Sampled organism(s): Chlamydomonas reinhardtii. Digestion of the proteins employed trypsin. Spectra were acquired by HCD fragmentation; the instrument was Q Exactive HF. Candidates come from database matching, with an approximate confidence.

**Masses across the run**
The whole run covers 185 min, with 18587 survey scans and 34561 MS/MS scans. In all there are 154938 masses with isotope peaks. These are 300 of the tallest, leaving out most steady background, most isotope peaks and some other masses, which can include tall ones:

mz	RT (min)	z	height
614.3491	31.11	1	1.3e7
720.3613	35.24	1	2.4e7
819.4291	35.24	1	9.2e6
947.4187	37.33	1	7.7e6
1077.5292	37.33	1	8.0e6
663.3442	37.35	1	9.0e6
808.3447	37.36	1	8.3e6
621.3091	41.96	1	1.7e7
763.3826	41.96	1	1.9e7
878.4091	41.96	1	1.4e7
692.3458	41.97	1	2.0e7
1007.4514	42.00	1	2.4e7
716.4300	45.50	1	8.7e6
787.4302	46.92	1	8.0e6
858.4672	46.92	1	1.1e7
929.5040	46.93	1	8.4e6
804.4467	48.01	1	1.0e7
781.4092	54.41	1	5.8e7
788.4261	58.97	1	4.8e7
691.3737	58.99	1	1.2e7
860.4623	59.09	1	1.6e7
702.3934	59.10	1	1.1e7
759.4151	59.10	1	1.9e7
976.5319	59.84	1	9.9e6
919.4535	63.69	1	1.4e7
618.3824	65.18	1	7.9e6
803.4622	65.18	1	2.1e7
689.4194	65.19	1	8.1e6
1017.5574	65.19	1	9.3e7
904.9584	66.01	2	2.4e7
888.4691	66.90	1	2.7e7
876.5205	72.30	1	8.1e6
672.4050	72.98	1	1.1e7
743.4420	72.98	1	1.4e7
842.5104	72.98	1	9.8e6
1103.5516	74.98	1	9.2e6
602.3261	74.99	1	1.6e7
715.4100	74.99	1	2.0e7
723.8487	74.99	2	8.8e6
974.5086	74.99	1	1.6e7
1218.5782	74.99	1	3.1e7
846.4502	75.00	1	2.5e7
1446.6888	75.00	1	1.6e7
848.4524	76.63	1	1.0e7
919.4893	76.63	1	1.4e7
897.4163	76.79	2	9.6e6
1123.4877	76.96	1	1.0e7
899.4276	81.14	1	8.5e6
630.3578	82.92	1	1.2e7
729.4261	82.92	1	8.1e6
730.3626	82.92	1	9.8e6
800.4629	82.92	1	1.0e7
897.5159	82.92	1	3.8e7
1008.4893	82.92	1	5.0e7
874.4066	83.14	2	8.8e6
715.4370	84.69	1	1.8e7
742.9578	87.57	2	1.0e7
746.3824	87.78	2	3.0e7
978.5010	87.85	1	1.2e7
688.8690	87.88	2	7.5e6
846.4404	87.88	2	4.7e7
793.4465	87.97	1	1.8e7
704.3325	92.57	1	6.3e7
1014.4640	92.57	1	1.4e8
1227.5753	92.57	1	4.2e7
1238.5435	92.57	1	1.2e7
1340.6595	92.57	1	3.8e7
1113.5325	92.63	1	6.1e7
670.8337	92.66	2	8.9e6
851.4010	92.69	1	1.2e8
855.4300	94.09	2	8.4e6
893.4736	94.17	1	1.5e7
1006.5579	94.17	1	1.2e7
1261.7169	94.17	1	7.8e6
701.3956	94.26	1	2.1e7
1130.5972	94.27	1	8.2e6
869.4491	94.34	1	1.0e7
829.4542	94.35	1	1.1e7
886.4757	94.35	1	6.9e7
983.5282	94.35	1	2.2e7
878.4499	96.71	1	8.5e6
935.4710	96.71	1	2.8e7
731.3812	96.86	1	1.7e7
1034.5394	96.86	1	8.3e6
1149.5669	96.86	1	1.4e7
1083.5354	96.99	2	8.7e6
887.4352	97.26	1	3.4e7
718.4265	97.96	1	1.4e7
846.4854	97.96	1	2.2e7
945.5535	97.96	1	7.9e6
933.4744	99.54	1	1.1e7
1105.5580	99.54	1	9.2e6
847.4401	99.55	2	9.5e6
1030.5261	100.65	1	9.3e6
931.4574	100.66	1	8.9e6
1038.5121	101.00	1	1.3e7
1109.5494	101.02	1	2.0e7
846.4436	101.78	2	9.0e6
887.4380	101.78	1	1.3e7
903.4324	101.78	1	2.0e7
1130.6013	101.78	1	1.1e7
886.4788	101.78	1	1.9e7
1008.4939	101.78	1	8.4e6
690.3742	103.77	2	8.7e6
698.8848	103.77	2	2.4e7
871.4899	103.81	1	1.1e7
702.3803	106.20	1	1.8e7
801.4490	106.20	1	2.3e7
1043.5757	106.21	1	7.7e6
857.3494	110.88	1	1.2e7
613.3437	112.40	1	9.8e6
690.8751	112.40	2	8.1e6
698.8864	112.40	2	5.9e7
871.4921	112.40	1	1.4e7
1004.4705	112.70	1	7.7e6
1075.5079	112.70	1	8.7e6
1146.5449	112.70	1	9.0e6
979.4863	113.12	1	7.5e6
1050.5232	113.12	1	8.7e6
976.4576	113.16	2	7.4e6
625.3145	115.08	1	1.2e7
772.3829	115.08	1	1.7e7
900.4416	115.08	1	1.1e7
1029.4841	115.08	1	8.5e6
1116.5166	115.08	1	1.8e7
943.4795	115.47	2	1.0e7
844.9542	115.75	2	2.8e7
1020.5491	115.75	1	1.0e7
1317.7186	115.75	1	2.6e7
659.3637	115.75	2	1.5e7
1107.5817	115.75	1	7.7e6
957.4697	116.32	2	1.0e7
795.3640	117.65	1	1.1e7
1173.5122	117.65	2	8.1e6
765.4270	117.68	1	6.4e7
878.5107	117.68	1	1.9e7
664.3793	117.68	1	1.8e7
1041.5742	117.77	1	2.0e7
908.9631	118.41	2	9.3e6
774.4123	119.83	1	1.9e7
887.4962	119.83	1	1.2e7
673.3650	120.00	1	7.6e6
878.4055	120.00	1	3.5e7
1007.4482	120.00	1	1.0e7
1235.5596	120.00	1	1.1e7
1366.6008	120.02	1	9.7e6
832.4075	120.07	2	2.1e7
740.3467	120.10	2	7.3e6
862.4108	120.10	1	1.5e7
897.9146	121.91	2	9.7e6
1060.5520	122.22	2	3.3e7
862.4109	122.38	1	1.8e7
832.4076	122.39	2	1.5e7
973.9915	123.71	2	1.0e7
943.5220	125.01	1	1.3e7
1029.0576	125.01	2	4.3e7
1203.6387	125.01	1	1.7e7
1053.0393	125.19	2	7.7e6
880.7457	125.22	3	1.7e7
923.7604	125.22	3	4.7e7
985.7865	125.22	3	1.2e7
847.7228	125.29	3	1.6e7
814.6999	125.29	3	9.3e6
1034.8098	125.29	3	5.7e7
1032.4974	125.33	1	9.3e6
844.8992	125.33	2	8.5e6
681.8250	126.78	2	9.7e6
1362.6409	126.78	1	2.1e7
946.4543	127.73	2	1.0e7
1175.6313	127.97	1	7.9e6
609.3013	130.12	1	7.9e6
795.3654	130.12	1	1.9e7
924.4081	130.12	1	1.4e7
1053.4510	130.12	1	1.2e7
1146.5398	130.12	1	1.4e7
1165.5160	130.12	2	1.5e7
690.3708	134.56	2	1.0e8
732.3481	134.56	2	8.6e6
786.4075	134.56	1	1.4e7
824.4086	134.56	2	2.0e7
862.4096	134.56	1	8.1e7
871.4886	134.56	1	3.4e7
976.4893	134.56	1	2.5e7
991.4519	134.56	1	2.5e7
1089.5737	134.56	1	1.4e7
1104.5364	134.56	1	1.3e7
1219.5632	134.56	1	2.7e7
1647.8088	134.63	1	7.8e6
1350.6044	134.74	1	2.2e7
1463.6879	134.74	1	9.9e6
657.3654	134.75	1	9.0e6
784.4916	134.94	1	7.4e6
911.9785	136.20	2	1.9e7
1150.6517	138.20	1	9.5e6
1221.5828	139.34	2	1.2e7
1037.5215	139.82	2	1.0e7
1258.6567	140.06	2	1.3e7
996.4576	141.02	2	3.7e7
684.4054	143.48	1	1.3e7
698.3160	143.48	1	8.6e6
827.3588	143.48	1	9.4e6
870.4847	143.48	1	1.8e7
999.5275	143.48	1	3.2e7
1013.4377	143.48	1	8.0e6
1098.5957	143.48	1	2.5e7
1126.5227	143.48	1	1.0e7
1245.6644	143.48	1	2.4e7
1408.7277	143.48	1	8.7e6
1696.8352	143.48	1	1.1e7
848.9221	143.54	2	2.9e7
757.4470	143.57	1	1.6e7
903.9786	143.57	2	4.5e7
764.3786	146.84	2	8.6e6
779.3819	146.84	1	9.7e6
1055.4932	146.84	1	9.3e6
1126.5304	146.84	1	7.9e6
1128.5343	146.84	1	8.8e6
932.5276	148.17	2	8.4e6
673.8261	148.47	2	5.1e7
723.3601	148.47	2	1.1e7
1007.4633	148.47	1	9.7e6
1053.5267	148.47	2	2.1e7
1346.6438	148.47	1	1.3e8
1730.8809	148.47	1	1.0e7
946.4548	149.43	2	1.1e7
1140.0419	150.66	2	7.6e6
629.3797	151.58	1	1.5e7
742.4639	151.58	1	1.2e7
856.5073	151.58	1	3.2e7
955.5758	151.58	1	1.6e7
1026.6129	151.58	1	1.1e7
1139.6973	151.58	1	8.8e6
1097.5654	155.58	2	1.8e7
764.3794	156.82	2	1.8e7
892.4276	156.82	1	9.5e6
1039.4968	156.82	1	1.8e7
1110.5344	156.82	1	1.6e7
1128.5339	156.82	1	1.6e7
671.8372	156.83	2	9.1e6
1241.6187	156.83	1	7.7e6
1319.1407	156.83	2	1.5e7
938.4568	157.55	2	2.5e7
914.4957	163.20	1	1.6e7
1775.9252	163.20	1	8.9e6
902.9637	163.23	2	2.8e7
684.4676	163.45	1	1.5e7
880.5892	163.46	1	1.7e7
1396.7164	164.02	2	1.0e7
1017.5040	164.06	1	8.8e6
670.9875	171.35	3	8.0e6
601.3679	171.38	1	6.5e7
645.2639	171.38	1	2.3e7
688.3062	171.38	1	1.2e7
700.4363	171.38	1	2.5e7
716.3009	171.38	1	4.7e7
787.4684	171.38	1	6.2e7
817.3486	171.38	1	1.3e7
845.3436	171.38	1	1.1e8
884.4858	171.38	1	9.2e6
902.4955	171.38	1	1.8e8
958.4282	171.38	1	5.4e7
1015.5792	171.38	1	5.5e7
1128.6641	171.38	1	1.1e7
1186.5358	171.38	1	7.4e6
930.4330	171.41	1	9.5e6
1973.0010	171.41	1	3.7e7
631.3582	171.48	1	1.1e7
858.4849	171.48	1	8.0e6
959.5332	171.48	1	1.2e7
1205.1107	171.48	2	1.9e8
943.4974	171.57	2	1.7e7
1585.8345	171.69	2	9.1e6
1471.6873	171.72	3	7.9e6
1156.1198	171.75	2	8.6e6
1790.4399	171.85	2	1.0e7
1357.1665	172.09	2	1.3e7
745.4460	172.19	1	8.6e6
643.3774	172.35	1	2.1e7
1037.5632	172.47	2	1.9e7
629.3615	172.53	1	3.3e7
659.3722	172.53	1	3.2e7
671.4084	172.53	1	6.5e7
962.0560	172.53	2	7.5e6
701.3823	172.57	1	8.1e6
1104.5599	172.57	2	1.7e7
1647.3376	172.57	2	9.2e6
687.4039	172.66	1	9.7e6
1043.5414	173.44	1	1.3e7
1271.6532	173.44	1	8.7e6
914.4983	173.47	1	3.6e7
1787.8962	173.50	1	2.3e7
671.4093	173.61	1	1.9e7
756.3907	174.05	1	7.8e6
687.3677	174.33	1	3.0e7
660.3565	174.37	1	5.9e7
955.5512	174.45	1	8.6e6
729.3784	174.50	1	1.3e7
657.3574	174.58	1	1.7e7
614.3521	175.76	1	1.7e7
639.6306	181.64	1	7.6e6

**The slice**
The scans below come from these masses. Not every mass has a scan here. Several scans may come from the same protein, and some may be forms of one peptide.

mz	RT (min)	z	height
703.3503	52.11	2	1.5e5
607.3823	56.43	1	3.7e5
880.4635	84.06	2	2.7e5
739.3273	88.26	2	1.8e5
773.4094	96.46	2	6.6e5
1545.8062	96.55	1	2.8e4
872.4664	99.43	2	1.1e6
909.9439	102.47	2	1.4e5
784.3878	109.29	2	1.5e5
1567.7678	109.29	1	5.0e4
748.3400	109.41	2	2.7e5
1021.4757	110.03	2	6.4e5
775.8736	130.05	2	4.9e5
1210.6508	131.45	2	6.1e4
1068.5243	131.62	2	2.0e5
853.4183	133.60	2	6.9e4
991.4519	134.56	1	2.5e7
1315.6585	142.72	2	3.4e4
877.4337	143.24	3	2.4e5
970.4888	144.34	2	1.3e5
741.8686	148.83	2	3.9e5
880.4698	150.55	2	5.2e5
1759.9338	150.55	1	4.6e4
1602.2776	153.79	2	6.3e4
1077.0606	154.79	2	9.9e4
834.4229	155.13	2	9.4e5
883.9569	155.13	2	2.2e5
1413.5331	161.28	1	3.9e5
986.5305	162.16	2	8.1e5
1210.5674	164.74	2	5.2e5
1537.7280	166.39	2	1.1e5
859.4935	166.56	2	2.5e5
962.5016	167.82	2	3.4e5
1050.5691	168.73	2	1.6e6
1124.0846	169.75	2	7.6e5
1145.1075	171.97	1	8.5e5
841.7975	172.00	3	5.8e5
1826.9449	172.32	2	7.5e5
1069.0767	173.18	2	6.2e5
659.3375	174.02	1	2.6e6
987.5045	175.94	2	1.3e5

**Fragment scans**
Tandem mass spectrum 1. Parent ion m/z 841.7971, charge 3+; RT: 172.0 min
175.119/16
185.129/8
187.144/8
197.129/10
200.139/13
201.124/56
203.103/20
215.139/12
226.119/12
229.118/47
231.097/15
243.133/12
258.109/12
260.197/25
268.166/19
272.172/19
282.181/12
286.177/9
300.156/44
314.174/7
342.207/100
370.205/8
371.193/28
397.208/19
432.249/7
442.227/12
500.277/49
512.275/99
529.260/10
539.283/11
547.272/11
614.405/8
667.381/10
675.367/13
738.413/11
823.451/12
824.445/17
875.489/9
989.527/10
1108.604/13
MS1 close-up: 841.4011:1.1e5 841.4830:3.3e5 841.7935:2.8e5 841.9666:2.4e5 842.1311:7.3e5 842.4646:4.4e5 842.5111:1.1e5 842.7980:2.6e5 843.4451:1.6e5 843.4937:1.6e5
Assignment: DLAAAKPALDAALEALNSIKDGDIK [near certain]
From: Dynein gamma chain, flagellar outer arm (ODA2, Q39575)
Peaks accounted for: 201.124 (a2); 229.118 (b2); 258.109 (internal DAA); 260.197 (y2); 282.181 (internal PAL); 300.156 (b3); 314.174 (internal ALE); 371.193 (b4); 397.208 (internal PALD); 432.249 (y4); 442.227 (b5); 529.260 (y5-H2O); 539.283 (internal PALDAA); 547.272 (y5); 667.381 (b7); 675.367 (y6); 738.413 (b8); 875.489 (y8); 989.527 (y9); 1108.604 (b12)

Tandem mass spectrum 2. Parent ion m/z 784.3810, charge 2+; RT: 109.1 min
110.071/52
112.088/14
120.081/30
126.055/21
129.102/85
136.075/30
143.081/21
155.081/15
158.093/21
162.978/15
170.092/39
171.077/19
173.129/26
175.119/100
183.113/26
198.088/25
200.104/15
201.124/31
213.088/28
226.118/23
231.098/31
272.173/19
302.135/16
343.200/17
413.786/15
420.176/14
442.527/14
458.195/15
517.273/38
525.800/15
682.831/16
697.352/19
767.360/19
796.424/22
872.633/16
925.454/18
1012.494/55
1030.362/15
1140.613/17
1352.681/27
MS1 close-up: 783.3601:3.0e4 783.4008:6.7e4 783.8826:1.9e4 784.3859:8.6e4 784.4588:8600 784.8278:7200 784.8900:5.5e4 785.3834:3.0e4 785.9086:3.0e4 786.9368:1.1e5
Assignment: QSPDKSEVFLMMR [near certain]
From: Dynein gamma chain, flagellar outer arm (ODA2, Q39575)
Peaks accounted for: 112.088 (Imm-R-NH3); 120.081 (Imm-F); 158.093 (y1-NH3); 175.119 (y1); 198.088 (b2-H2O); 420.176 (y3-NH3); 697.352 (y5); 796.424 (y6); 925.454 (y7); 1012.494 (y8); 1140.613 (y9); 1352.681 (y11)

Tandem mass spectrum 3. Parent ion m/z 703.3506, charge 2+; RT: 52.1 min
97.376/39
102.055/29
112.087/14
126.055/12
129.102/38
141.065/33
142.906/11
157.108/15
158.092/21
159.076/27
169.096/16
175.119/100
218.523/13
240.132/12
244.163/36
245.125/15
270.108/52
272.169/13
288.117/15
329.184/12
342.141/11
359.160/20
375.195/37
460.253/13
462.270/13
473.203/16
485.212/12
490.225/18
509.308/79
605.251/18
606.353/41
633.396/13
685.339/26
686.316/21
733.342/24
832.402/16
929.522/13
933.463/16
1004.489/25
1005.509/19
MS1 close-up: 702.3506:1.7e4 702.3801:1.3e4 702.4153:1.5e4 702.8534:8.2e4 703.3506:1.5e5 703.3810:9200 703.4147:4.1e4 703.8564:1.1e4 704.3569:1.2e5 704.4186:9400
Assignment: ASEIATVKDDAER as its M+1 isotope [near certain]
From: Dynein gamma chain, flagellar outer arm (ODA2, Q39575)
Peaks accounted for: 102.055 (Imm-E); 112.087 (Imm-R-NH3); 141.065 (b2-H2O); 157.108 (y1-H2O); 158.092 (y1-NH3); 159.076 (b2); 175.119 (y1); 270.108 (b3-H2O); 288.117 (b3); 375.195 (y3); 473.203 (y4-NH3); 490.225 (y4); 605.251 (y5); 733.342 (y6); 832.402 (y7); 933.463 (y8); 1004.489 (y9)

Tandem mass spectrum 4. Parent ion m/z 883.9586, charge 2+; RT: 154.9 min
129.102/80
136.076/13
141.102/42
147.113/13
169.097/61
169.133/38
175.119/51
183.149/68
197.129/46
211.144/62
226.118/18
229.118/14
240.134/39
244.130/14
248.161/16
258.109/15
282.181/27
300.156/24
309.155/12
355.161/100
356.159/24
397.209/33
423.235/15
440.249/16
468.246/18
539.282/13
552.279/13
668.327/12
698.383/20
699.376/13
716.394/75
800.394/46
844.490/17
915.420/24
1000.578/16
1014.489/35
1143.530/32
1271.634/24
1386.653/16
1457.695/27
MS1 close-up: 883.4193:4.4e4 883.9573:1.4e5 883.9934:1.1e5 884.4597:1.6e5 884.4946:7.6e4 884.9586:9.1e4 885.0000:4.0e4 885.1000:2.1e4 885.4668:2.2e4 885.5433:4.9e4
Assignment: VPLADKEVDFTETFR [near certain]
From: Dynein gamma chain, flagellar outer arm (ODA2, Q39575)
Peaks accounted for: 169.133 (a2); 175.119 (y1); 197.129 (b2); 282.181 (internal PLA); 300.156 (internal LAD); 397.209 (internal PLAD); 423.235 (y3); 552.279 (y4); 800.394 (y6); 915.420 (y7); 1014.489 (y8); 1143.530 (y9); 1271.634 (y10); 1386.653 (y11); 1457.695 (y12)

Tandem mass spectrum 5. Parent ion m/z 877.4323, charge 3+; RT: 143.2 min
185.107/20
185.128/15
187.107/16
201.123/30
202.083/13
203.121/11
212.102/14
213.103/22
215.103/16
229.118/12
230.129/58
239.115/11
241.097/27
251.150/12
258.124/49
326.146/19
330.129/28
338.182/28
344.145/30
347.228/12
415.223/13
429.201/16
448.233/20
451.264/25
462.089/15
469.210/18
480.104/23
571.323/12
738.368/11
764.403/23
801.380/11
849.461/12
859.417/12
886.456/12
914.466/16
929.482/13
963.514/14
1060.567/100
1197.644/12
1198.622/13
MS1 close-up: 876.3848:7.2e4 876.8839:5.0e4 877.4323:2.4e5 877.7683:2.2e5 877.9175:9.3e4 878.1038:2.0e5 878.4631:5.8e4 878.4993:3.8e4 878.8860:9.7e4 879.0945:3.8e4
Assignment: WALDDVVMSSEVTHPPKDFESLK [very likely]
From: a variant or close relative of Dynein gamma chain, flagellar outer arm (ODA2, Q39575)
Peaks accounted for: 230.129 (a2); 258.124 (b2); 330.129 (internal DDV); 338.182 (internal VTH); 344.145 (internal LDD); 347.228 (y3); 429.201 (internal DDVV); 738.368 (y6); 963.514 (y8); 1060.567 (y9)

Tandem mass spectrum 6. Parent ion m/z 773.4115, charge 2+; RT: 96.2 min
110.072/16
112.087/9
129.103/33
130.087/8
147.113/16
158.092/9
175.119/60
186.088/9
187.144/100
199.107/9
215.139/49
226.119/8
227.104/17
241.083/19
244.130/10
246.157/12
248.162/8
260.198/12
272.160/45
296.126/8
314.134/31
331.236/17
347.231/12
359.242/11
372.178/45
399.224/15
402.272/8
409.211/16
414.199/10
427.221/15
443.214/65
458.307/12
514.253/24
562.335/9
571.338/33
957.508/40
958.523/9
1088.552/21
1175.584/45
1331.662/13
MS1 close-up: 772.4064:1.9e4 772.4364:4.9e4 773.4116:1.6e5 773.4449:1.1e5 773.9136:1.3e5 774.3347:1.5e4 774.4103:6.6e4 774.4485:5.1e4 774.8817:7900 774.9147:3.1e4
Assignment: TLGVSMGQGQEVIAR [near certain]
From: Dynein gamma chain, flagellar outer arm (ODA2, Q39575)
Peaks accounted for: 112.087 (Imm-R-NH3); 158.092 (y1-NH3); 175.119 (y1); 186.088 (internal GQ); 187.144 (a2); 215.139 (b2); 226.119 (internal GVS-H2O); 244.130 (internal GVS); 246.157 (y2); 272.160 (b3); 359.242 (y3); 414.199 (internal GQEV); 458.307 (y4); 957.508 (y9); 1088.552 (y10); 1175.584 (y11); 1331.662 (y13)

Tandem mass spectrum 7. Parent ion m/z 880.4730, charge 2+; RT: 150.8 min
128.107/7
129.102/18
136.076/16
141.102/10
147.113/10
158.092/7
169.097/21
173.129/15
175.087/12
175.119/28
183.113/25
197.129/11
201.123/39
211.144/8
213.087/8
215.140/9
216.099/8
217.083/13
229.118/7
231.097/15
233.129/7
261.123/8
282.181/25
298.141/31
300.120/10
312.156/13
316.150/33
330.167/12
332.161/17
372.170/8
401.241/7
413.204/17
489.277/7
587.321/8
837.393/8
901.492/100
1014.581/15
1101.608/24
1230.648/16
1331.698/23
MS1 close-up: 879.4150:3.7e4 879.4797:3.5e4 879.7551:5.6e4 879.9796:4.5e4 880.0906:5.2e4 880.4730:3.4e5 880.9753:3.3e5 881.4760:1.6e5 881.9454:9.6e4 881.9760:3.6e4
Assignment: VTDITESLPALMTNVR [near certain]
From: Dynein gamma chain, flagellar outer arm (ODA2, Q39575)
Peaks accounted for: 141.102 (internal PA-CO); 158.092 (y1-NH3); 169.097 (internal PA); 173.129 (a2); 175.119 (y1); 183.113 (b2-H2O); 197.129 (internal IT-H2O); 201.123 (b2); 211.144 (internal LP); 213.087 (internal TE-H2O); 215.140 (internal IT); 216.099 (internal TN); 217.083 (internal TD); 229.118 (internal DI); 231.097 (internal TE); 282.181 (internal LPA); 298.141 (b3-H2O); 312.156 (internal TDI-H2O); 316.150 (b3); 330.167 (internal TDI); 489.277 (y4); 901.492 (y8); 1014.581 (y9); 1101.608 (y10); 1230.648 (y11); 1331.698 (y12)

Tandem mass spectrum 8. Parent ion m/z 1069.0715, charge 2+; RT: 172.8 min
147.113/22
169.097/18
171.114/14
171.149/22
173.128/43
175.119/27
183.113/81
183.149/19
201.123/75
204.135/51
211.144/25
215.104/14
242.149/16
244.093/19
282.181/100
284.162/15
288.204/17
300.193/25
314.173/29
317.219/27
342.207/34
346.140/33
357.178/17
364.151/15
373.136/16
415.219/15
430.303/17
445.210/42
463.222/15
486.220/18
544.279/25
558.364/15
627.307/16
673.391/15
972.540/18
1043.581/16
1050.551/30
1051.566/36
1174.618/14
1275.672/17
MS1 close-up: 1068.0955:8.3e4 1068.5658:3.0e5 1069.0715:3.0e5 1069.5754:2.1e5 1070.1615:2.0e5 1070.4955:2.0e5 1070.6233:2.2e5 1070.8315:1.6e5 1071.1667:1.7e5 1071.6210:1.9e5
Assignment: VTVVDFTVTMAGLEDQLLGK as its M+1 isotope [near certain]
From: Dynein gamma chain, flagellar outer arm (ODA2, Q39575)
Peaks accounted for: 147.113 (y1); 171.114 (internal GL); 173.128 (a2); 183.113 (b2-H2O); 201.123 (b2); 204.135 (y2); 215.104 (internal VD); 242.149 (internal QL); 244.093 (internal DQ); 282.181 (b3-H2O); 300.193 (b3); 314.173 (internal VVD); 317.219 (y3); 346.140 (internal DFT-H2O); 357.178 (internal DQL); 364.151 (internal DFT); 373.136 (internal EDQ); 415.219 (internal TVVD); 430.303 (y4); 463.222 (internal VDFT); 486.220 (internal LEDQ); 558.364 (y5); 673.391 (y6); 972.540 (y9); 1043.581 (y10); 1174.618 (y11); 1275.672 (y12)

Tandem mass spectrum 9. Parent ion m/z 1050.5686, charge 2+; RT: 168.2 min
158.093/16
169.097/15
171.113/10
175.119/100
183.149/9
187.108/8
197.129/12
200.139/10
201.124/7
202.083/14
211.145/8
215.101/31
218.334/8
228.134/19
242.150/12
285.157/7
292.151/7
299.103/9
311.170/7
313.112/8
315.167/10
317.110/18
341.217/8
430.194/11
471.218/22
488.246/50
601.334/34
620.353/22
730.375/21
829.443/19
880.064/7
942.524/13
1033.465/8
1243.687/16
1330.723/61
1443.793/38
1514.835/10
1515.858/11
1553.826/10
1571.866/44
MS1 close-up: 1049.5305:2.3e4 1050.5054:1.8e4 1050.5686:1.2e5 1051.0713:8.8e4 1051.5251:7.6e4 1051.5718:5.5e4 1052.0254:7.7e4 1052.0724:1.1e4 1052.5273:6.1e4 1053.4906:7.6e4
Assignment: VDSNLGAISSTLLVELPTDR [near certain]
From: Dynein gamma chain, flagellar outer arm (ODA2, Q39575)
Peaks accounted for: 158.093 (y1-NH3); 171.113 (internal LG); 175.119 (y1); 183.149 (internal LP-CO); 187.108 (a2); 200.139 (internal NL-CO); 201.124 (internal IS); 202.083 (internal SN); 211.145 (internal LP); 215.101 (b2); 228.134 (internal NL); 242.150 (internal LGA); 285.157 (internal NLG); 315.167 (internal SNL); 317.110 (internal DSN); 430.194 (internal DSNL); 471.218 (y4-NH3); 488.246 (y4); 601.334 (y5); 730.375 (y6); 829.443 (y7); 942.524 (y8); 1243.687 (y11); 1330.723 (y12); 1443.793 (y13); 1514.835 (y14); 1571.866 (y15)

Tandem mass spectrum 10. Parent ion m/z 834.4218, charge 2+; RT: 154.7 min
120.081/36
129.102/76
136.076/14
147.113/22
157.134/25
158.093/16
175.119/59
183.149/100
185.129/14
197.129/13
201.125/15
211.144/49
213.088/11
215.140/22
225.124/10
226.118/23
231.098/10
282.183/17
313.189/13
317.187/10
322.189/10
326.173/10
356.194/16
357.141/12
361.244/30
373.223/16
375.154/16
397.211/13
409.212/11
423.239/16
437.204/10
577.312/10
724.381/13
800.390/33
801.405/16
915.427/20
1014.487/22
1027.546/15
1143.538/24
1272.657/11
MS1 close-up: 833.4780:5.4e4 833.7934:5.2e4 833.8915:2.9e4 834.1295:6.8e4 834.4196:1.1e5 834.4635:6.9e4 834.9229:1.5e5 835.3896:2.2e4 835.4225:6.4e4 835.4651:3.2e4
Against scan 4, this peptide measures about 99.07 Da lighter. The two peak together, so the shorter may have broken off the longer in the ion source. Shared peaks include that scan's y1, y3, y6, y7, y8 and y9.
Assignment: PLADKEVDFTETFR [near certain]
From: Dynein gamma chain, flagellar outer arm (ODA2, Q39575)
Peaks accounted for: 120.081 (Imm-F); 157.134 (internal LA-CO); 158.093 (y1-NH3); 175.119 (y1); 183.149 (a2); 185.129 (internal LA); 211.144 (b2); 213.088 (internal TE-H2O); 231.098 (internal TE); 282.183 (b3); 322.189 (y2); 397.211 (b4); 423.239 (y3); 800.390 (y6); 915.427 (y7); 1014.487 (y8); 1143.538 (y9)

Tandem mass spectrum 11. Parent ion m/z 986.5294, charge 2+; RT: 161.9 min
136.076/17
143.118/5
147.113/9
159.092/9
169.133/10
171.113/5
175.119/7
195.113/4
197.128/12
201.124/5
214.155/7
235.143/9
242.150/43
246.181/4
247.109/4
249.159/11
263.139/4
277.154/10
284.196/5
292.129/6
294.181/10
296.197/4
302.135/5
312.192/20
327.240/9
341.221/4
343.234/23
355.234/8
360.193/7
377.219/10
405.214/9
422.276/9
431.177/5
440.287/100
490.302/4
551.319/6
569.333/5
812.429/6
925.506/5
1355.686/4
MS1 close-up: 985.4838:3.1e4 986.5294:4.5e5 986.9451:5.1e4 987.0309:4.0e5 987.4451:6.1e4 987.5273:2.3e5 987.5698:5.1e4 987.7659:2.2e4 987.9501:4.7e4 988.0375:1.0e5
Assignment: AGIIYVSDVELGWEPPVK [near certain]
From: Dynein gamma chain, flagellar outer arm (ODA2, Q39575)
Peaks accounted for: 136.076 (Imm-Y); 143.118 (internal GI-CO); 147.113 (y1); 159.092 (Imm-W); 169.133 (internal PV-CO); 171.113 (internal GI); 195.113 (internal PP); 197.128 (internal PV); 214.155 (a3); 235.143 (internal YV-CO); 242.150 (b3); 246.181 (y2); 249.159 (internal IY-CO); 263.139 (internal YV); 277.154 (internal IY); 284.196 (internal GII); 294.181 (internal PPV); 302.135 (internal VSD); 327.240 (a4); 343.234 (y3); 355.234 (b4); 422.276 (y4-H2O); 431.177 (internal SDVE); 440.287 (y4); 551.319 (y5-H2O); 569.333 (y5); 812.429 (y7); 925.506 (y8); 1355.686 (y12)

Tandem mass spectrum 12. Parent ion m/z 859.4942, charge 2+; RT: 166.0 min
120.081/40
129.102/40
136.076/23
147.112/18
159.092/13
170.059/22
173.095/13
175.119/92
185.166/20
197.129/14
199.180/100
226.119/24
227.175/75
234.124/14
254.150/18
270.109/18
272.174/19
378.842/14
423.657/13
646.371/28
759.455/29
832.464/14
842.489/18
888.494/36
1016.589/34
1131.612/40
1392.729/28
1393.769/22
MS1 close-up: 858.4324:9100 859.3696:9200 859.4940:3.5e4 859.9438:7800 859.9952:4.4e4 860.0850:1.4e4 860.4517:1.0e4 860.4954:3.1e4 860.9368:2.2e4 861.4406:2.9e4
Assignment: ILVNFDKEIMQLVR [near certain]
From: Dynein gamma chain, flagellar outer arm (ODA2, Q39575)
Peaks accounted for: 120.081 (Imm-F); 175.119 (y1); 199.180 (a2); 227.175 (b2); 646.371 (y5); 759.455 (y6); 888.494 (y7); 1016.589 (y8); 1131.612 (y9); 1392.729 (y11)

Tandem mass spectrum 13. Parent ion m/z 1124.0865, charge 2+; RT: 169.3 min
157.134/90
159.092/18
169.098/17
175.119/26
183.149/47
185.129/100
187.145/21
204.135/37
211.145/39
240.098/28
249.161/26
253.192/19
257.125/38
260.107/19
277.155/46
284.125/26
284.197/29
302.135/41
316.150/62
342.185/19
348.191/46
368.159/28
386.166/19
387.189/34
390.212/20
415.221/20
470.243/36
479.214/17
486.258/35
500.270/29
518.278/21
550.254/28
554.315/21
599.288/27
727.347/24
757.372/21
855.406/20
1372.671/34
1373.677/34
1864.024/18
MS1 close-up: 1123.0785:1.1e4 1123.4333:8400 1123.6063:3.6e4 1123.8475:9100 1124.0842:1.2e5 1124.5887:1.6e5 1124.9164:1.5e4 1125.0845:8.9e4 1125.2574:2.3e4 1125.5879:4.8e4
Assignment: AIVSDLYLPIMQEQQQWGK [very likely]
From: Dynein gamma chain, flagellar outer arm (ODA2, Q39575)
Peaks accounted for: 157.134 (a2); 159.092 (Imm-W); 185.129 (b2); 204.135 (y2); 284.125 (internal VSD-H2O); 284.197 (b3); 302.135 (internal VSD); 316.150 (internal SDL); 342.185 (internal PIM); 368.159 (internal QEQ-H2O); 386.166 (internal QEQ); 390.212 (y3); 415.221 (internal IVSD); 470.243 (internal PIMQ); 479.214 (internal SDLY); 486.258 (b5); 518.278 (y4); 599.288 (internal PIMQE); 727.347 (internal PIMQEQ); 757.372 (y6-NH3); 1372.671 (y11); 1373.677 (y11 13C)

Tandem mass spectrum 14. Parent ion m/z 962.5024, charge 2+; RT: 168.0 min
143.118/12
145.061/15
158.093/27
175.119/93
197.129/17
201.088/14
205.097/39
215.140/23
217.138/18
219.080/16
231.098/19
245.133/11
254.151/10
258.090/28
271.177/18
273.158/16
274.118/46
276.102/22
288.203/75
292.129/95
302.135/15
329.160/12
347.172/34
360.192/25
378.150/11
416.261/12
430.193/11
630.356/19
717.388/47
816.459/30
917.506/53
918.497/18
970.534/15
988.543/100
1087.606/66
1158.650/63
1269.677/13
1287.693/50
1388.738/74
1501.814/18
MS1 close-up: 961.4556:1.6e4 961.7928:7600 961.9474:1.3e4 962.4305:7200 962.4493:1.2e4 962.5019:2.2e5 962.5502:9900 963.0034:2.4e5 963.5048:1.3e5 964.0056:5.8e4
Assignment: FGSMLTEAVATVSGGVELR [near certain]
From: a variant or close relative of Dynein gamma chain, flagellar outer arm (ODA2, Q39575)
Peaks accounted for: 145.061 (internal GS); 158.093 (y1-NH3); 175.119 (y1); 197.129 (internal LT-H2O); 201.088 (internal EA); 205.097 (b2); 215.140 (internal LT); 217.138 (internal ML-CO); 219.080 (internal SM); 231.098 (internal TE); 245.133 (internal ML); 258.090 (internal GSM-H2O); 271.177 (y2-NH3); 274.118 (b3-H2O); 276.102 (internal GSM); 288.203 (y2); 292.129 (b3); 302.135 (internal TEA); 630.356 (y6); 717.388 (y7); 816.459 (y8); 917.506 (y9); 970.534 (y10-H2O); 988.543 (y10); 1087.606 (y11); 1158.650 (y12); 1269.677 (y13-H2O); 1287.693 (y13); 1388.738 (y14); 1501.814 (y15)

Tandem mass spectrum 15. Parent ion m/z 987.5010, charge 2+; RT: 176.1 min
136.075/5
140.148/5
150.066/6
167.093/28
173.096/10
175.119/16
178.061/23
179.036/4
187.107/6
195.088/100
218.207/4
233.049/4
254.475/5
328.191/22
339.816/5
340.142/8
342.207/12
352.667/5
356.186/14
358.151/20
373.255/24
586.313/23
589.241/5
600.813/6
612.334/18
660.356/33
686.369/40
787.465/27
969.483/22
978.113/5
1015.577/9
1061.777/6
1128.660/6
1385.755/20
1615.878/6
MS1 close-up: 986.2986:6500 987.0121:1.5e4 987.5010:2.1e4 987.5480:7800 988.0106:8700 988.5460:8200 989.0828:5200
Assignment: unknown

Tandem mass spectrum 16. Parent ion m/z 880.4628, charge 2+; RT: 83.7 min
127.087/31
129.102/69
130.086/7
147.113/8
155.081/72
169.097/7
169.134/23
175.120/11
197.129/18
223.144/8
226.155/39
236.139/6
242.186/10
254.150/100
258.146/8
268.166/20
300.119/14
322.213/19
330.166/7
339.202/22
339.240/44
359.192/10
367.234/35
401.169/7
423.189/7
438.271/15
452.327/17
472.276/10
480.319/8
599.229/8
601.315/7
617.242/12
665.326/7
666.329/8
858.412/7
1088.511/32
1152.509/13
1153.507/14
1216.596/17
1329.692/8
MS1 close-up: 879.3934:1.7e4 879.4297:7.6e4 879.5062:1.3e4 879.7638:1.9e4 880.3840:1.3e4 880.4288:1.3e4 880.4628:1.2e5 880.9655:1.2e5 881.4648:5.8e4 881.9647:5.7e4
Assignment: GPVILKPSDTSELM[Oxidation]EK [near certain]
From: Dynein gamma chain, flagellar outer arm (ODA2, Q39575)
Peaks accounted for: 127.087 (a2); 129.102 (y1-H2O); 130.086 (y1-NH3); 147.113 (y1); 155.081 (b2); 169.134 (internal PV-CO); 197.129 (internal PV); 226.155 (a3); 236.139 (b3-H2O); 242.186 (internal LK); 254.150 (b3); 258.146 (y2-H2O); 300.119 (internal PSD); 330.166 (internal SEL); 339.240 (a4); 359.192 (y3-CH4SO); 367.234 (b4); 401.169 (internal PSDT); 423.189 (y3); 452.327 (a5); 472.276 (y4-CH4SO); 480.319 (b5); 601.315 (y5-CH4SO); 617.242 (internal PSDTSE); 1088.511 (y10-CH4SO); 1152.509 (y10); 1153.507 (y10 13C); 1329.692 (y12-CH4SO)

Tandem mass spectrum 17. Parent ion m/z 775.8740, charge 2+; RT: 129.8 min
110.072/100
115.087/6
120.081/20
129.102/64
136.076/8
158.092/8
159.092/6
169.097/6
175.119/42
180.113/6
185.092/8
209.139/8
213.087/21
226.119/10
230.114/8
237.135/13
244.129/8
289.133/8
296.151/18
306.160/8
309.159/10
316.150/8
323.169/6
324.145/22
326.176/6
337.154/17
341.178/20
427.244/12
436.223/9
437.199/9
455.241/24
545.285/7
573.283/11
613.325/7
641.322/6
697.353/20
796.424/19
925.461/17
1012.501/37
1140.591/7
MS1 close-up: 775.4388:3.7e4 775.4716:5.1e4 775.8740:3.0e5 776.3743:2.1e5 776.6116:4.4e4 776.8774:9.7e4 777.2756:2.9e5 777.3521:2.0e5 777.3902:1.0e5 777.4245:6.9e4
Relative to scan 2, the neutral mass is about 17.01 Da lighter. Recurring here: that scan's y1, y5, y6, y7, y8 and y9.
Assignment: [Gln->pyro-Glu]-QSPDKSEVFLMMR [near certain]
From: Dynein gamma chain, flagellar outer arm (ODA2, Q39575)
Peaks accounted for: 120.081 (Imm-F); 158.092 (y1-NH3); 175.119 (y1); 289.133 (y2-NH3); 306.160 (y2); 316.150 (internal SEV); 437.199 (y3); 697.353 (y5); 796.424 (y6); 925.461 (y7); 1012.501 (y8); 1140.591 (y9)

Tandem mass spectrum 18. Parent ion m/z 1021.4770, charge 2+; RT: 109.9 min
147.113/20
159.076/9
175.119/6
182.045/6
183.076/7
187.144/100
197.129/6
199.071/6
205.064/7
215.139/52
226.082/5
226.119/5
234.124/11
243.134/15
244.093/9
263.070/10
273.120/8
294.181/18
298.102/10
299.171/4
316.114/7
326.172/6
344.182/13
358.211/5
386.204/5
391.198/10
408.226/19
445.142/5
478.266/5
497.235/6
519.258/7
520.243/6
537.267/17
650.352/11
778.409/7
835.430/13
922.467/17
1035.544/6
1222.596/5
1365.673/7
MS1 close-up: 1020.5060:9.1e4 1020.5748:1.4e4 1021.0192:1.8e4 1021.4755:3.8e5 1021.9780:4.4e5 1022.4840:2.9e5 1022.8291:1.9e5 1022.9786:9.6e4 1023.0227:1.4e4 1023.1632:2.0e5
Assignment: TLEADM[Oxidation]GSGELSGGALENFK [near certain]
From: a variant or close relative of Dynein gamma chain, flagellar outer arm (ODA2, Q39575)
Peaks accounted for: 147.113 (y1); 187.144 (a2); 197.129 (b2-H2O); 205.064 (internal M[Oxidation]G); 215.139 (b2); 226.082 (internal EN-H2O); 243.134 (internal LE); 244.093 (internal EN); 263.070 (internal DM[Oxidation]); 273.120 (internal SGGA); 294.181 (y2); 298.102 (internal EAD-H2O); 299.171 (internal GGAL); 316.114 (internal EAD); 326.172 (b3-H2O); 344.182 (b3); 391.198 (y3-NH3); 408.226 (y3); 519.258 (y4-H2O); 520.243 (y4-NH3); 537.267 (y4); 650.352 (y5); 778.409 (y7); 835.430 (y8); 922.467 (y9); 1035.544 (y10); 1365.673 (y14)

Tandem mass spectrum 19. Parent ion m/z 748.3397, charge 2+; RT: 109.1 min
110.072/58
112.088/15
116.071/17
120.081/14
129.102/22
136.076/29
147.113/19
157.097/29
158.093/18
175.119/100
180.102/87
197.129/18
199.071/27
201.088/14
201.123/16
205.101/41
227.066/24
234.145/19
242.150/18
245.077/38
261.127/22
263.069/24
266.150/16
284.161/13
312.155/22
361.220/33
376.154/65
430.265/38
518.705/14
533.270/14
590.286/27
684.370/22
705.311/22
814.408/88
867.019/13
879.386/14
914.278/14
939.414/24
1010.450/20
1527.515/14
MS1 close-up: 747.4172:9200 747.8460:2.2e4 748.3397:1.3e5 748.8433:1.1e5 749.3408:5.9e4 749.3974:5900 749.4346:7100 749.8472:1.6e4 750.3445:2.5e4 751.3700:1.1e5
Assignment: EDLQAAYDHFMR [near certain]
From: Dynein gamma chain, flagellar outer arm (ODA2, Q39575)
Peaks accounted for: 110.072 (Imm-H); 112.088 (Imm-R-NH3); 120.081 (Imm-F); 136.076 (Imm-Y); 158.093 (y1-NH3); 175.119 (y1); 227.066 (b2-H2O); 245.077 (b2); 590.286 (y4); 705.311 (y5); 939.414 (y7); 1010.450 (y8)

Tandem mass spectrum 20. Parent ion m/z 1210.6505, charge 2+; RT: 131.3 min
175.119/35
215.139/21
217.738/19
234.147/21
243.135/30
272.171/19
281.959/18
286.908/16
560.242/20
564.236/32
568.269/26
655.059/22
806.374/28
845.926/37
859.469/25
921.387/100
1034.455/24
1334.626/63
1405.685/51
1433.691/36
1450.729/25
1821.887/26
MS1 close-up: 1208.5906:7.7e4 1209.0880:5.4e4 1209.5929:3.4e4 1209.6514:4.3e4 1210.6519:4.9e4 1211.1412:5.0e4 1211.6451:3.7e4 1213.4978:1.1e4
Assignment: YREDIEDLTGAAVKEEIIEVK [very likely]
From: Dynein gamma chain, flagellar outer arm (ODA2, Q39575)
Peaks accounted for: 215.139 (internal LT); 243.135 (internal IE); 564.236 (b4); 806.374 (b6); 845.926 (b15(2+)); 859.469 (y7); 921.387 (b7); 1334.626 (b12); 1433.691 (b13)

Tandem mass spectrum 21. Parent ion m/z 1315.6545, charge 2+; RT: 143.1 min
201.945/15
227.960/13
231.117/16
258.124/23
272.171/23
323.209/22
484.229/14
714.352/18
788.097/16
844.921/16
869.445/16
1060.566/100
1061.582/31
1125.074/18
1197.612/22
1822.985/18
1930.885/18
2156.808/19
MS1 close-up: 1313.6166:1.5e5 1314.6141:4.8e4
Assignment: WALDDVVMSSEVTHPPKDFESLK [toss-up]
From: a variant or close relative of Dynein gamma chain, flagellar outer arm (ODA2, Q39575), if the peptide is right
Peaks accounted for: 258.124 (b2); 323.209 (internal PPK); 1060.566 (y9); 1197.612 (y10)

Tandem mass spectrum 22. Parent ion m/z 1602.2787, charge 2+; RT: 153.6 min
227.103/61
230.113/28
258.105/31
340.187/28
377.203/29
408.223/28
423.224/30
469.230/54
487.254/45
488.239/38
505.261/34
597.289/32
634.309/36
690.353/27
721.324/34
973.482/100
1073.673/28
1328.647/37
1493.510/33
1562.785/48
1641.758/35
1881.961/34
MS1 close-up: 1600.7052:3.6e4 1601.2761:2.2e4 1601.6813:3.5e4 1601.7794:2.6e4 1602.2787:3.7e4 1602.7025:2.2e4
Assignment: KWENYSSGEELFGLPVTQYPELEQTEK as its M+2 isotope [long shot]; KWEN[Deamidated]YSSGEELFGLPVTQYPELEQTEK as its M+1 isotope [long shot]
From: Dynein gamma chain, flagellar outer arm (ODA2, Q39575), if the peptide is right
Peaks accounted for (best match): 340.187 (internal PEL); 377.203 (y3); 469.230 (internal PELE); 487.254 (y4-H2O); 488.239 (y4-NH3); 505.261 (y4); 597.289 (internal PELEQ); 634.309 (y5); 721.324 (b5); 973.482 (y8)

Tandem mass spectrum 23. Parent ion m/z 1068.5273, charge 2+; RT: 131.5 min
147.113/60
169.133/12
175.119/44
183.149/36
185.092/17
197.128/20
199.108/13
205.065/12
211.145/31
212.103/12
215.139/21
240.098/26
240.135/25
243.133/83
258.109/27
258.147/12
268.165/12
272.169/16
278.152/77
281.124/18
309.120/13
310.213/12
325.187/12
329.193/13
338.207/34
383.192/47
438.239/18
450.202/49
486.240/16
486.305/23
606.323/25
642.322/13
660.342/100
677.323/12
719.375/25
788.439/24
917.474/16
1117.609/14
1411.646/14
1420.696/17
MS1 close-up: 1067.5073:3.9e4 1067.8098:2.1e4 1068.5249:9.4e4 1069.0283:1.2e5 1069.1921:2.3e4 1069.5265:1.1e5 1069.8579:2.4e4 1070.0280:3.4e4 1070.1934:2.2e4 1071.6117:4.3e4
Assignment: [Gln->pyro-Glu]-QLLEQGGM[Oxidation]YSLEKPIGDMK [very likely]
From: Dynein gamma chain, flagellar outer arm (ODA2, Q39575)
Peaks accounted for: 147.113 (y1); 197.128 (a2); 268.165 (internal PIG); 278.152 (y2); 310.213 (a3); 338.207 (b3); 383.192 (internal PIGD); 450.202 (y4); 642.322 (y6-H2O); 660.342 (y6); 788.439 (y7); 917.474 (y8); 1117.609 (y10)

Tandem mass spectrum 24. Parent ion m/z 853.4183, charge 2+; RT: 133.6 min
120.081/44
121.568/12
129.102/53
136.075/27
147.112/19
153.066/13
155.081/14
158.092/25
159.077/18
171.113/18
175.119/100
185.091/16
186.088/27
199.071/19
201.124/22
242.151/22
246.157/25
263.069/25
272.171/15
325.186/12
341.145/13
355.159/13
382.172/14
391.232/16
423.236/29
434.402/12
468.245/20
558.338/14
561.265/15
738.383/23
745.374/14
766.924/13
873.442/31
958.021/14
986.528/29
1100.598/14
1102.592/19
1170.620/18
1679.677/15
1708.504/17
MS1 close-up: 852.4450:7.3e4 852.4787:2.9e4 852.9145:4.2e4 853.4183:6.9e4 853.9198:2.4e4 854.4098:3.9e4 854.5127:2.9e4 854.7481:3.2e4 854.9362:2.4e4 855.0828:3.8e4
Assignment: M[Oxidation]DSANALIGALAGEEAR as its M+1 isotope [likely]; M[Oxidation]DSAN[Deamidated]ALIGALAGEEAR [long shot]
From: Dynein gamma chain, flagellar outer arm (ODA2, Q39575)
Peaks accounted for (best match): 158.092 (y1-NH3); 175.119 (y1); 199.071 (b2-CH4SO); 242.151 (internal IGA); 246.157 (y2); 263.069 (b2); 561.265 (y5); 873.442 (y9); 986.528 (y10)

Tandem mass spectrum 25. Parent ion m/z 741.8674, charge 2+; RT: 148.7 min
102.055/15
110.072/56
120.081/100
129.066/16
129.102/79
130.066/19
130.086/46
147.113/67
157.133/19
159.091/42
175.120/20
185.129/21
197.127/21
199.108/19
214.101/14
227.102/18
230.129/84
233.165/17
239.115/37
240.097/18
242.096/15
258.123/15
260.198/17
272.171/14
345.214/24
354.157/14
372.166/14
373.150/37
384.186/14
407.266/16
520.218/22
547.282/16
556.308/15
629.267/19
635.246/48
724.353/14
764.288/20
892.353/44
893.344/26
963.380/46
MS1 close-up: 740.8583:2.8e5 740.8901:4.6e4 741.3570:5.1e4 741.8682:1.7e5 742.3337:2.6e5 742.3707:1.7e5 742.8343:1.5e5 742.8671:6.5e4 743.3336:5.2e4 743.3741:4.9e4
Assignment: QFD[Dehydrated]FDEQAIFLK [long shot]; QFDFD[Dehydrated]EQAIFLK [long shot]; QFDFDE[Dehydrated]QAIFLK [long shot]
From: Dynein gamma chain, flagellar outer arm (ODA2, Q39575)
Peaks accounted for (best match): 102.055 (Imm-E); 120.081 (Imm-F); 129.102 (y1-H2O); 130.086 (y1-NH3); 147.113 (y1); 157.133 (internal AI-CO); 185.129 (internal AI); 258.123 (b2-H2O); 260.198 (y2); 373.150 (b3); 407.266 (y3); 520.218 (b4); 547.282 (y9-NH3(2+)); 635.246 (b5); 764.288 (b6); 892.353 (b7); 963.380 (b8)

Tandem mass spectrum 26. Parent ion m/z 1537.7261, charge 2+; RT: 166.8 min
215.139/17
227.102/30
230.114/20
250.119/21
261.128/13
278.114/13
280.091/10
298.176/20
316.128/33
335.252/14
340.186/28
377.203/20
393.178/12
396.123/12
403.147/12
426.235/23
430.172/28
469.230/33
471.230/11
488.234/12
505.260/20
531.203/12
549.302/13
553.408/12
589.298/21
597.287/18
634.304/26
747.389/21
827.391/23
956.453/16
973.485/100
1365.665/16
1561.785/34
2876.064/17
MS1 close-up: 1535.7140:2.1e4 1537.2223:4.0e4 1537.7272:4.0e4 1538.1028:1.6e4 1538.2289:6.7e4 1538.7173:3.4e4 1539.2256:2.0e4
Assignment: WENYSSGEELFGLPVTQYPELEQTEK as its M+1 isotope [very likely]
From: Dynein gamma chain, flagellar outer arm (ODA2, Q39575)
Peaks accounted for: 227.102 (internal PE); 230.114 (internal TQ); 250.119 (internal NY-CO); 278.114 (internal NY); 298.176 (internal PVT); 316.128 (b2); 340.186 (internal PEL); 377.203 (y3); 393.178 (internal TQY); 403.147 (internal SGEE); 426.235 (internal PVTQ); 430.172 (b3); 469.230 (internal PELE); 488.234 (y4-NH3); 505.260 (y4); 589.298 (internal PVTQY); 597.287 (internal PELEQ); 634.304 (y5); 747.389 (y6); 956.453 (y8-NH3); 973.485 (y8); 1365.665 (y11); 1561.785 (y13)

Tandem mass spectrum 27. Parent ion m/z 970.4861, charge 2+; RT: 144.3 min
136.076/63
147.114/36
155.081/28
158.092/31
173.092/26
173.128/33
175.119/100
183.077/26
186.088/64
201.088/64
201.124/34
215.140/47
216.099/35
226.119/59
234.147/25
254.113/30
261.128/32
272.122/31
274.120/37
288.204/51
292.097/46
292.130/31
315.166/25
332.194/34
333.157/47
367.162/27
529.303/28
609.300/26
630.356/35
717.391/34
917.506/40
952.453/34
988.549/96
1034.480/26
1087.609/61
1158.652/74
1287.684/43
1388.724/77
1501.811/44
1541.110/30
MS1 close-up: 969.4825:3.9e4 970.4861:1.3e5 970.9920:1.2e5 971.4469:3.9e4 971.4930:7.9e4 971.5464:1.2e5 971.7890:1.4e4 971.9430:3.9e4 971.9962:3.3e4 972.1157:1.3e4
Against scan 14, the neutral mass is about 15.97 Da heavier. The peaks in common include scan 14's y7, y9, y10, y11, y12, y13, y14 and y15.
Assignment: FGSM[Oxidation]LTEAVATVSGGVELR [very likely]
From: a variant or close relative of Dynein gamma chain, flagellar outer arm (ODA2, Q39575)
Peaks accounted for: 155.081 (internal AT-H2O); 158.092 (y1-NH3); 173.092 (internal AT); 173.128 (internal TV-CO); 175.119 (y1); 183.077 (internal EA-H2O); 201.088 (internal EA); 201.124 (internal TV); 215.140 (internal LT); 261.128 (internal M[Oxidation]L); 274.120 (b3-H2O); 288.204 (y2); 292.097 (internal GSM[Oxidation]); 292.130 (b3); 630.356 (y6); 717.391 (y7); 917.506 (y9); 952.453 (b9); 988.549 (y10); 1087.609 (y11); 1158.652 (y12); 1287.684 (y13); 1388.724 (y14); 1501.811 (y15)

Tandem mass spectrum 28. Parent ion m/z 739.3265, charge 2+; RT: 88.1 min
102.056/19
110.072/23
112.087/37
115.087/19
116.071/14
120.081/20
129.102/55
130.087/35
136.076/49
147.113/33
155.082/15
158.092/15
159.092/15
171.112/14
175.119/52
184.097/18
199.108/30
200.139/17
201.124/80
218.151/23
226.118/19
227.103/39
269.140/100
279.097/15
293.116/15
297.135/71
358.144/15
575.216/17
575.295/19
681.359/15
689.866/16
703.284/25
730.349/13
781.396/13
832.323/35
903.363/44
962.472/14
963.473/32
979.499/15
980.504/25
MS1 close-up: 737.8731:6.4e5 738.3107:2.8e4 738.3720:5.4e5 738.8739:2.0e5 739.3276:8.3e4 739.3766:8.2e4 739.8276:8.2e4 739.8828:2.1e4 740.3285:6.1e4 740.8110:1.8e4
Assignment: QWYDQE[Dehydrated]APEMAK [toss-up]; QWYD[Dehydrated]QEAPEMAK [long shot]
From: Dynein gamma chain, flagellar outer arm (ODA2, Q39575), if the peptide is right
Peaks accounted for (best match): 102.056 (Imm-E); 129.102 (y1-H2O); 130.087 (y1-NH3); 136.076 (Imm-Y); 147.113 (y1); 159.092 (Imm-W); 200.139 (y2-H2O); 201.124 (y2-NH3); 218.151 (y2); 297.135 (b2-H2O); 358.144 (internal PEM); 575.216 (b4-H2O); 575.295 (y5); 703.284 (b5-H2O); 832.323 (b6); 903.363 (b7)

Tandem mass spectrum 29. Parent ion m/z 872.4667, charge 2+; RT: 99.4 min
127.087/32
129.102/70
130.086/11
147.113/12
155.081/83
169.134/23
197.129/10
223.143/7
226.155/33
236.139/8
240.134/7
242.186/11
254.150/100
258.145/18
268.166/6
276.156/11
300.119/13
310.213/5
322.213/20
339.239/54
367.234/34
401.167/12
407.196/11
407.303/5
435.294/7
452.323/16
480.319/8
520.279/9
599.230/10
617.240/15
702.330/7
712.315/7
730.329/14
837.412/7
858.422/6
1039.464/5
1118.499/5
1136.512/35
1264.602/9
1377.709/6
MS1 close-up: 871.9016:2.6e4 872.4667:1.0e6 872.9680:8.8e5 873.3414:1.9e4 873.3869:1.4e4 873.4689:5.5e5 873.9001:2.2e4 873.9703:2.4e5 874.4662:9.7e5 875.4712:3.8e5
Compared with scan 16, this peptide measures about 15.99 Da lighter. Recurring here: that scan's b2, b3, b4, b5 and y1. Moved by the same mass: that scan's y3 to 407.196, y10 to 1136.512.
Assignment: GPVILKPSDTSELMEK [near certain]
From: Dynein gamma chain, flagellar outer arm (ODA2, Q39575)
Peaks accounted for: 127.087 (a2); 129.102 (y1-H2O); 130.086 (y1-NH3); 147.113 (y1); 155.081 (b2); 169.134 (internal PV-CO); 197.129 (internal PV); 226.155 (a3); 236.139 (b3-H2O); 242.186 (internal LK); 254.150 (b3); 258.145 (y2-H2O); 276.156 (y2); 300.119 (internal PSD); 310.213 (internal PVI); 339.239 (a4); 367.234 (b4); 401.167 (internal PSDT); 407.196 (y3); 452.323 (a5); 480.319 (b5); 520.279 (y4); 617.240 (internal PSDTSE); 1039.464 (y9); 1118.499 (y10-H2O); 1136.512 (y10); 1264.602 (y11)

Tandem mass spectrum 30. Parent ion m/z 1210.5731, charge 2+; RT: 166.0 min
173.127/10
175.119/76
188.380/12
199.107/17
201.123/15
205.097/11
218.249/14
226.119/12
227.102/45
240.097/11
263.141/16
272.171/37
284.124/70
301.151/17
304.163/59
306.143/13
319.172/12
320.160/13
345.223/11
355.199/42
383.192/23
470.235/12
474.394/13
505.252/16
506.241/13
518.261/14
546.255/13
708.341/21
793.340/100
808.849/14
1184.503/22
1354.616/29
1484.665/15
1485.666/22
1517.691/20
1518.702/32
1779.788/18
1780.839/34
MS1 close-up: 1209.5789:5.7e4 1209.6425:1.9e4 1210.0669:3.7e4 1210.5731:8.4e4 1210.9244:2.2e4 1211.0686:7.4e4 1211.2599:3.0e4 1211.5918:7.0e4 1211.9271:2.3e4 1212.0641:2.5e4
Assignment: EGAPEGVYVYGLYLDGC[Carbamidomethyl]AWSGR as its M+1 isotope [very likely]
From: a variant or close relative of Dynein gamma chain, flagellar outer arm (ODA2, Q39575)
Peaks accounted for: 175.119 (y1); 226.119 (internal GAP); 240.097 (b3-H2O); 284.124 (internal PEG); 319.172 (y3); 320.160 (internal GVY); 383.192 (internal PEGV); 505.252 (y4); 546.255 (internal PEGVY); 793.340 (y7); 1184.503 (y10); 1354.616 (y12); 1517.691 (y13); 1518.702 (y13 13C)

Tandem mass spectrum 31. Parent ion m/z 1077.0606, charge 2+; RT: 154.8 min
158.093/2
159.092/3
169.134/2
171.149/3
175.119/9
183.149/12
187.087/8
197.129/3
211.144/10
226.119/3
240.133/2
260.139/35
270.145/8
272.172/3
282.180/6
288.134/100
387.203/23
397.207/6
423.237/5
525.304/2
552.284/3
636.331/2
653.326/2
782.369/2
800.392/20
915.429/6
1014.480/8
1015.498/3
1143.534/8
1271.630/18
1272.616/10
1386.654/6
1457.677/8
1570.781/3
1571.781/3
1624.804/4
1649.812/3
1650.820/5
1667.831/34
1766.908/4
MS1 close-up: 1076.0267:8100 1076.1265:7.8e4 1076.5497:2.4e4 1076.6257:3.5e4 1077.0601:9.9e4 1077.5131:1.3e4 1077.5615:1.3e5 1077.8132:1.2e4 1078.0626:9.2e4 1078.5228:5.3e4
Relative to scan 4, this peptide measures about 386.20 Da heavier. Recurring here: scan 4's y4, y6, y7, y8, y9, y10, y11 and y12.
Assignment: TWVVPLADKEVDFTETFR [near certain]
From: Dynein gamma chain, flagellar outer arm (ODA2, Q39575)
Peaks accounted for: 158.093 (y1-NH3); 159.092 (Imm-W); 169.134 (internal VP-CO); 175.119 (y1); 183.149 (internal PL-CO); 197.129 (internal VP); 211.144 (internal PL); 260.139 (a2); 282.180 (internal PLA); 288.134 (b2); 387.203 (b3); 397.207 (internal PLAD); 423.237 (y3); 525.304 (internal PLADK); 552.284 (y4); 653.326 (y5); 800.392 (y6); 915.429 (y7); 1014.480 (y8); 1143.534 (y9); 1271.630 (y10); 1386.654 (y11); 1457.677 (y12); 1570.781 (y13); 1571.781 (y13 13C); 1649.812 (y14-H2O); 1650.820 (y14-NH3); 1667.831 (y14); 1766.908 (y15)

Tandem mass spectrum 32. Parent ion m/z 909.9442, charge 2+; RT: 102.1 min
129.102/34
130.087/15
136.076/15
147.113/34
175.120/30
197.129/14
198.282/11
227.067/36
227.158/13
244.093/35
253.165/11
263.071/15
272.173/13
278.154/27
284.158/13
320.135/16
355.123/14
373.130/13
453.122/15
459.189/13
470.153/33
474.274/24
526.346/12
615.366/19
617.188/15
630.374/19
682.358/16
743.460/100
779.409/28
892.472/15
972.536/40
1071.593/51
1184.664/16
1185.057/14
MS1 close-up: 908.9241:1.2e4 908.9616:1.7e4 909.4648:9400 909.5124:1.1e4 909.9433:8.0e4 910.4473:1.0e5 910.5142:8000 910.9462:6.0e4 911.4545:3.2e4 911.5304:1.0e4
Assignment: EDQDM[Oxidation]IVNDIRPVMK [near certain]
From: Dynein gamma chain, flagellar outer arm (ODA2, Q39575)
Peaks accounted for: 129.102 (y1-H2O); 130.087 (y1-NH3); 147.113 (y1); 197.129 (internal PV); 227.067 (b2-H2O); 244.093 (internal DQ); 263.071 (internal DM[Oxidation]); 278.154 (y2); 355.123 (b3-H2O); 373.130 (b3); 470.153 (b4-H2O); 474.274 (y4); 617.188 (b5-H2O); 630.374 (y5); 743.460 (y6); 972.536 (y8); 1071.593 (y9); 1184.664 (y10)

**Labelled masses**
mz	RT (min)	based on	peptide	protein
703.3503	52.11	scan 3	ASEIATVKDDAER as its M+1 isotope	ODA2
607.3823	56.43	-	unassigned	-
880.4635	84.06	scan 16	GPVILKPSDTSELM[Oxidation]EK	ODA2
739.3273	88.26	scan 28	QWYDQE[Dehydrated]APEMAK (only a guess)	ODA2, if the peptide is right
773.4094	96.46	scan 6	TLGVSMGQGQEVIAR	ODA2
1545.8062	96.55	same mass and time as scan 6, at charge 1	TLGVSMGQGQEVIAR	ODA2
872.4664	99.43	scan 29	GPVILKPSDTSELMEK	ODA2
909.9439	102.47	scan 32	EDQDM[Oxidation]IVNDIRPVMK	ODA2
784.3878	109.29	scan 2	QSPDKSEVFLMMR	ODA2
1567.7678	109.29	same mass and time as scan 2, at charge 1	QSPDKSEVFLMMR	ODA2
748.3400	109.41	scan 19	EDLQAAYDHFMR	ODA2
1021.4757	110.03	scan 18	TLEADM[Oxidation]GSGELSGGALENFK	a variant or close relative of ODA2
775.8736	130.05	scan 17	[Gln->pyro-Glu]-QSPDKSEVFLMMR	ODA2
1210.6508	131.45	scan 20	YREDIEDLTGAAVKEEIIEVK	ODA2
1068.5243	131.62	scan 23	[Gln->pyro-Glu]-QLLEQGGM[Oxidation]YSLEKPIGDMK	ODA2
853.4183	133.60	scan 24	M[Oxidation]DSANALIGALAGEEAR as its M+1 isotope (uncertain)	ODA2
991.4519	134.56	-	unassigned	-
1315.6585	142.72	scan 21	WALDDVVMSSEVTHPPKDFESLK (uncertain)	a variant or close relative of ODA2, if the peptide is right
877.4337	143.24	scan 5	WALDDVVMSSEVTHPPKDFESLK	a variant or close relative of ODA2
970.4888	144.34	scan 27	FGSM[Oxidation]LTEAVATVSGGVELR	a variant or close relative of ODA2
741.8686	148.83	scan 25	QFD[Dehydrated]FDEQAIFLK (site uncertain)	ODA2
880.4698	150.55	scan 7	VTDITESLPALMTNVR	ODA2
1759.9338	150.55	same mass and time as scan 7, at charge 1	VTDITESLPALMTNVR	ODA2
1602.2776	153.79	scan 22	KWENYSSGEELFGLPVTQYPELEQTEK as its M+2 isotope (only a guess)	ODA2, if the peptide is right
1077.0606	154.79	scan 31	TWVVPLADKEVDFTETFR	ODA2
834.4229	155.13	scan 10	PLADKEVDFTETFR	ODA2
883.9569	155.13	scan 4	VPLADKEVDFTETFR	ODA2
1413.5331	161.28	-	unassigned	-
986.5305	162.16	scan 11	AGIIYVSDVELGWEPPVK	ODA2
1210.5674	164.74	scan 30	EGAPEGVYVYGLYLDGC[Carbamidomethyl]AWSGR as its M+1 isotope	a variant or close relative of ODA2
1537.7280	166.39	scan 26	WENYSSGEELFGLPVTQYPELEQTEK as its M+1 isotope	ODA2
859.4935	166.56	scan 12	ILVNFDKEIMQLVR	ODA2
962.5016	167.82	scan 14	FGSMLTEAVATVSGGVELR	a variant or close relative of ODA2
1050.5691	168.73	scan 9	VDSNLGAISSTLLVELPTDR	ODA2
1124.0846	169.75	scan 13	AIVSDLYLPIMQEQQQWGK	ODA2
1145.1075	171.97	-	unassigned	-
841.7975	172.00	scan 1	DLAAAKPALDAALEALNSIKDGDIK	ODA2
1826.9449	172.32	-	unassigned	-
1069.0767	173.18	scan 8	VTVVDFTVTMAGLEDQLLGK as its M+1 isotope	ODA2
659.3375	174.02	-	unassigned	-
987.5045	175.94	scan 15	unassigned	-

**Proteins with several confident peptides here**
- Scans 1, 2, 3, 4, 5, 6, 7, 8, 9, 10, 11, 12, 13, 14, 16, 17, 18, 19, 20, 23, 24, 25, 26, 27, 29, 30, 31 and 32: 25 peptides of Dynein gamma chain, flagellar outer arm (ODA2, Q39575) or of its close relatives. Scans 21, 22 and 28 may belong here too.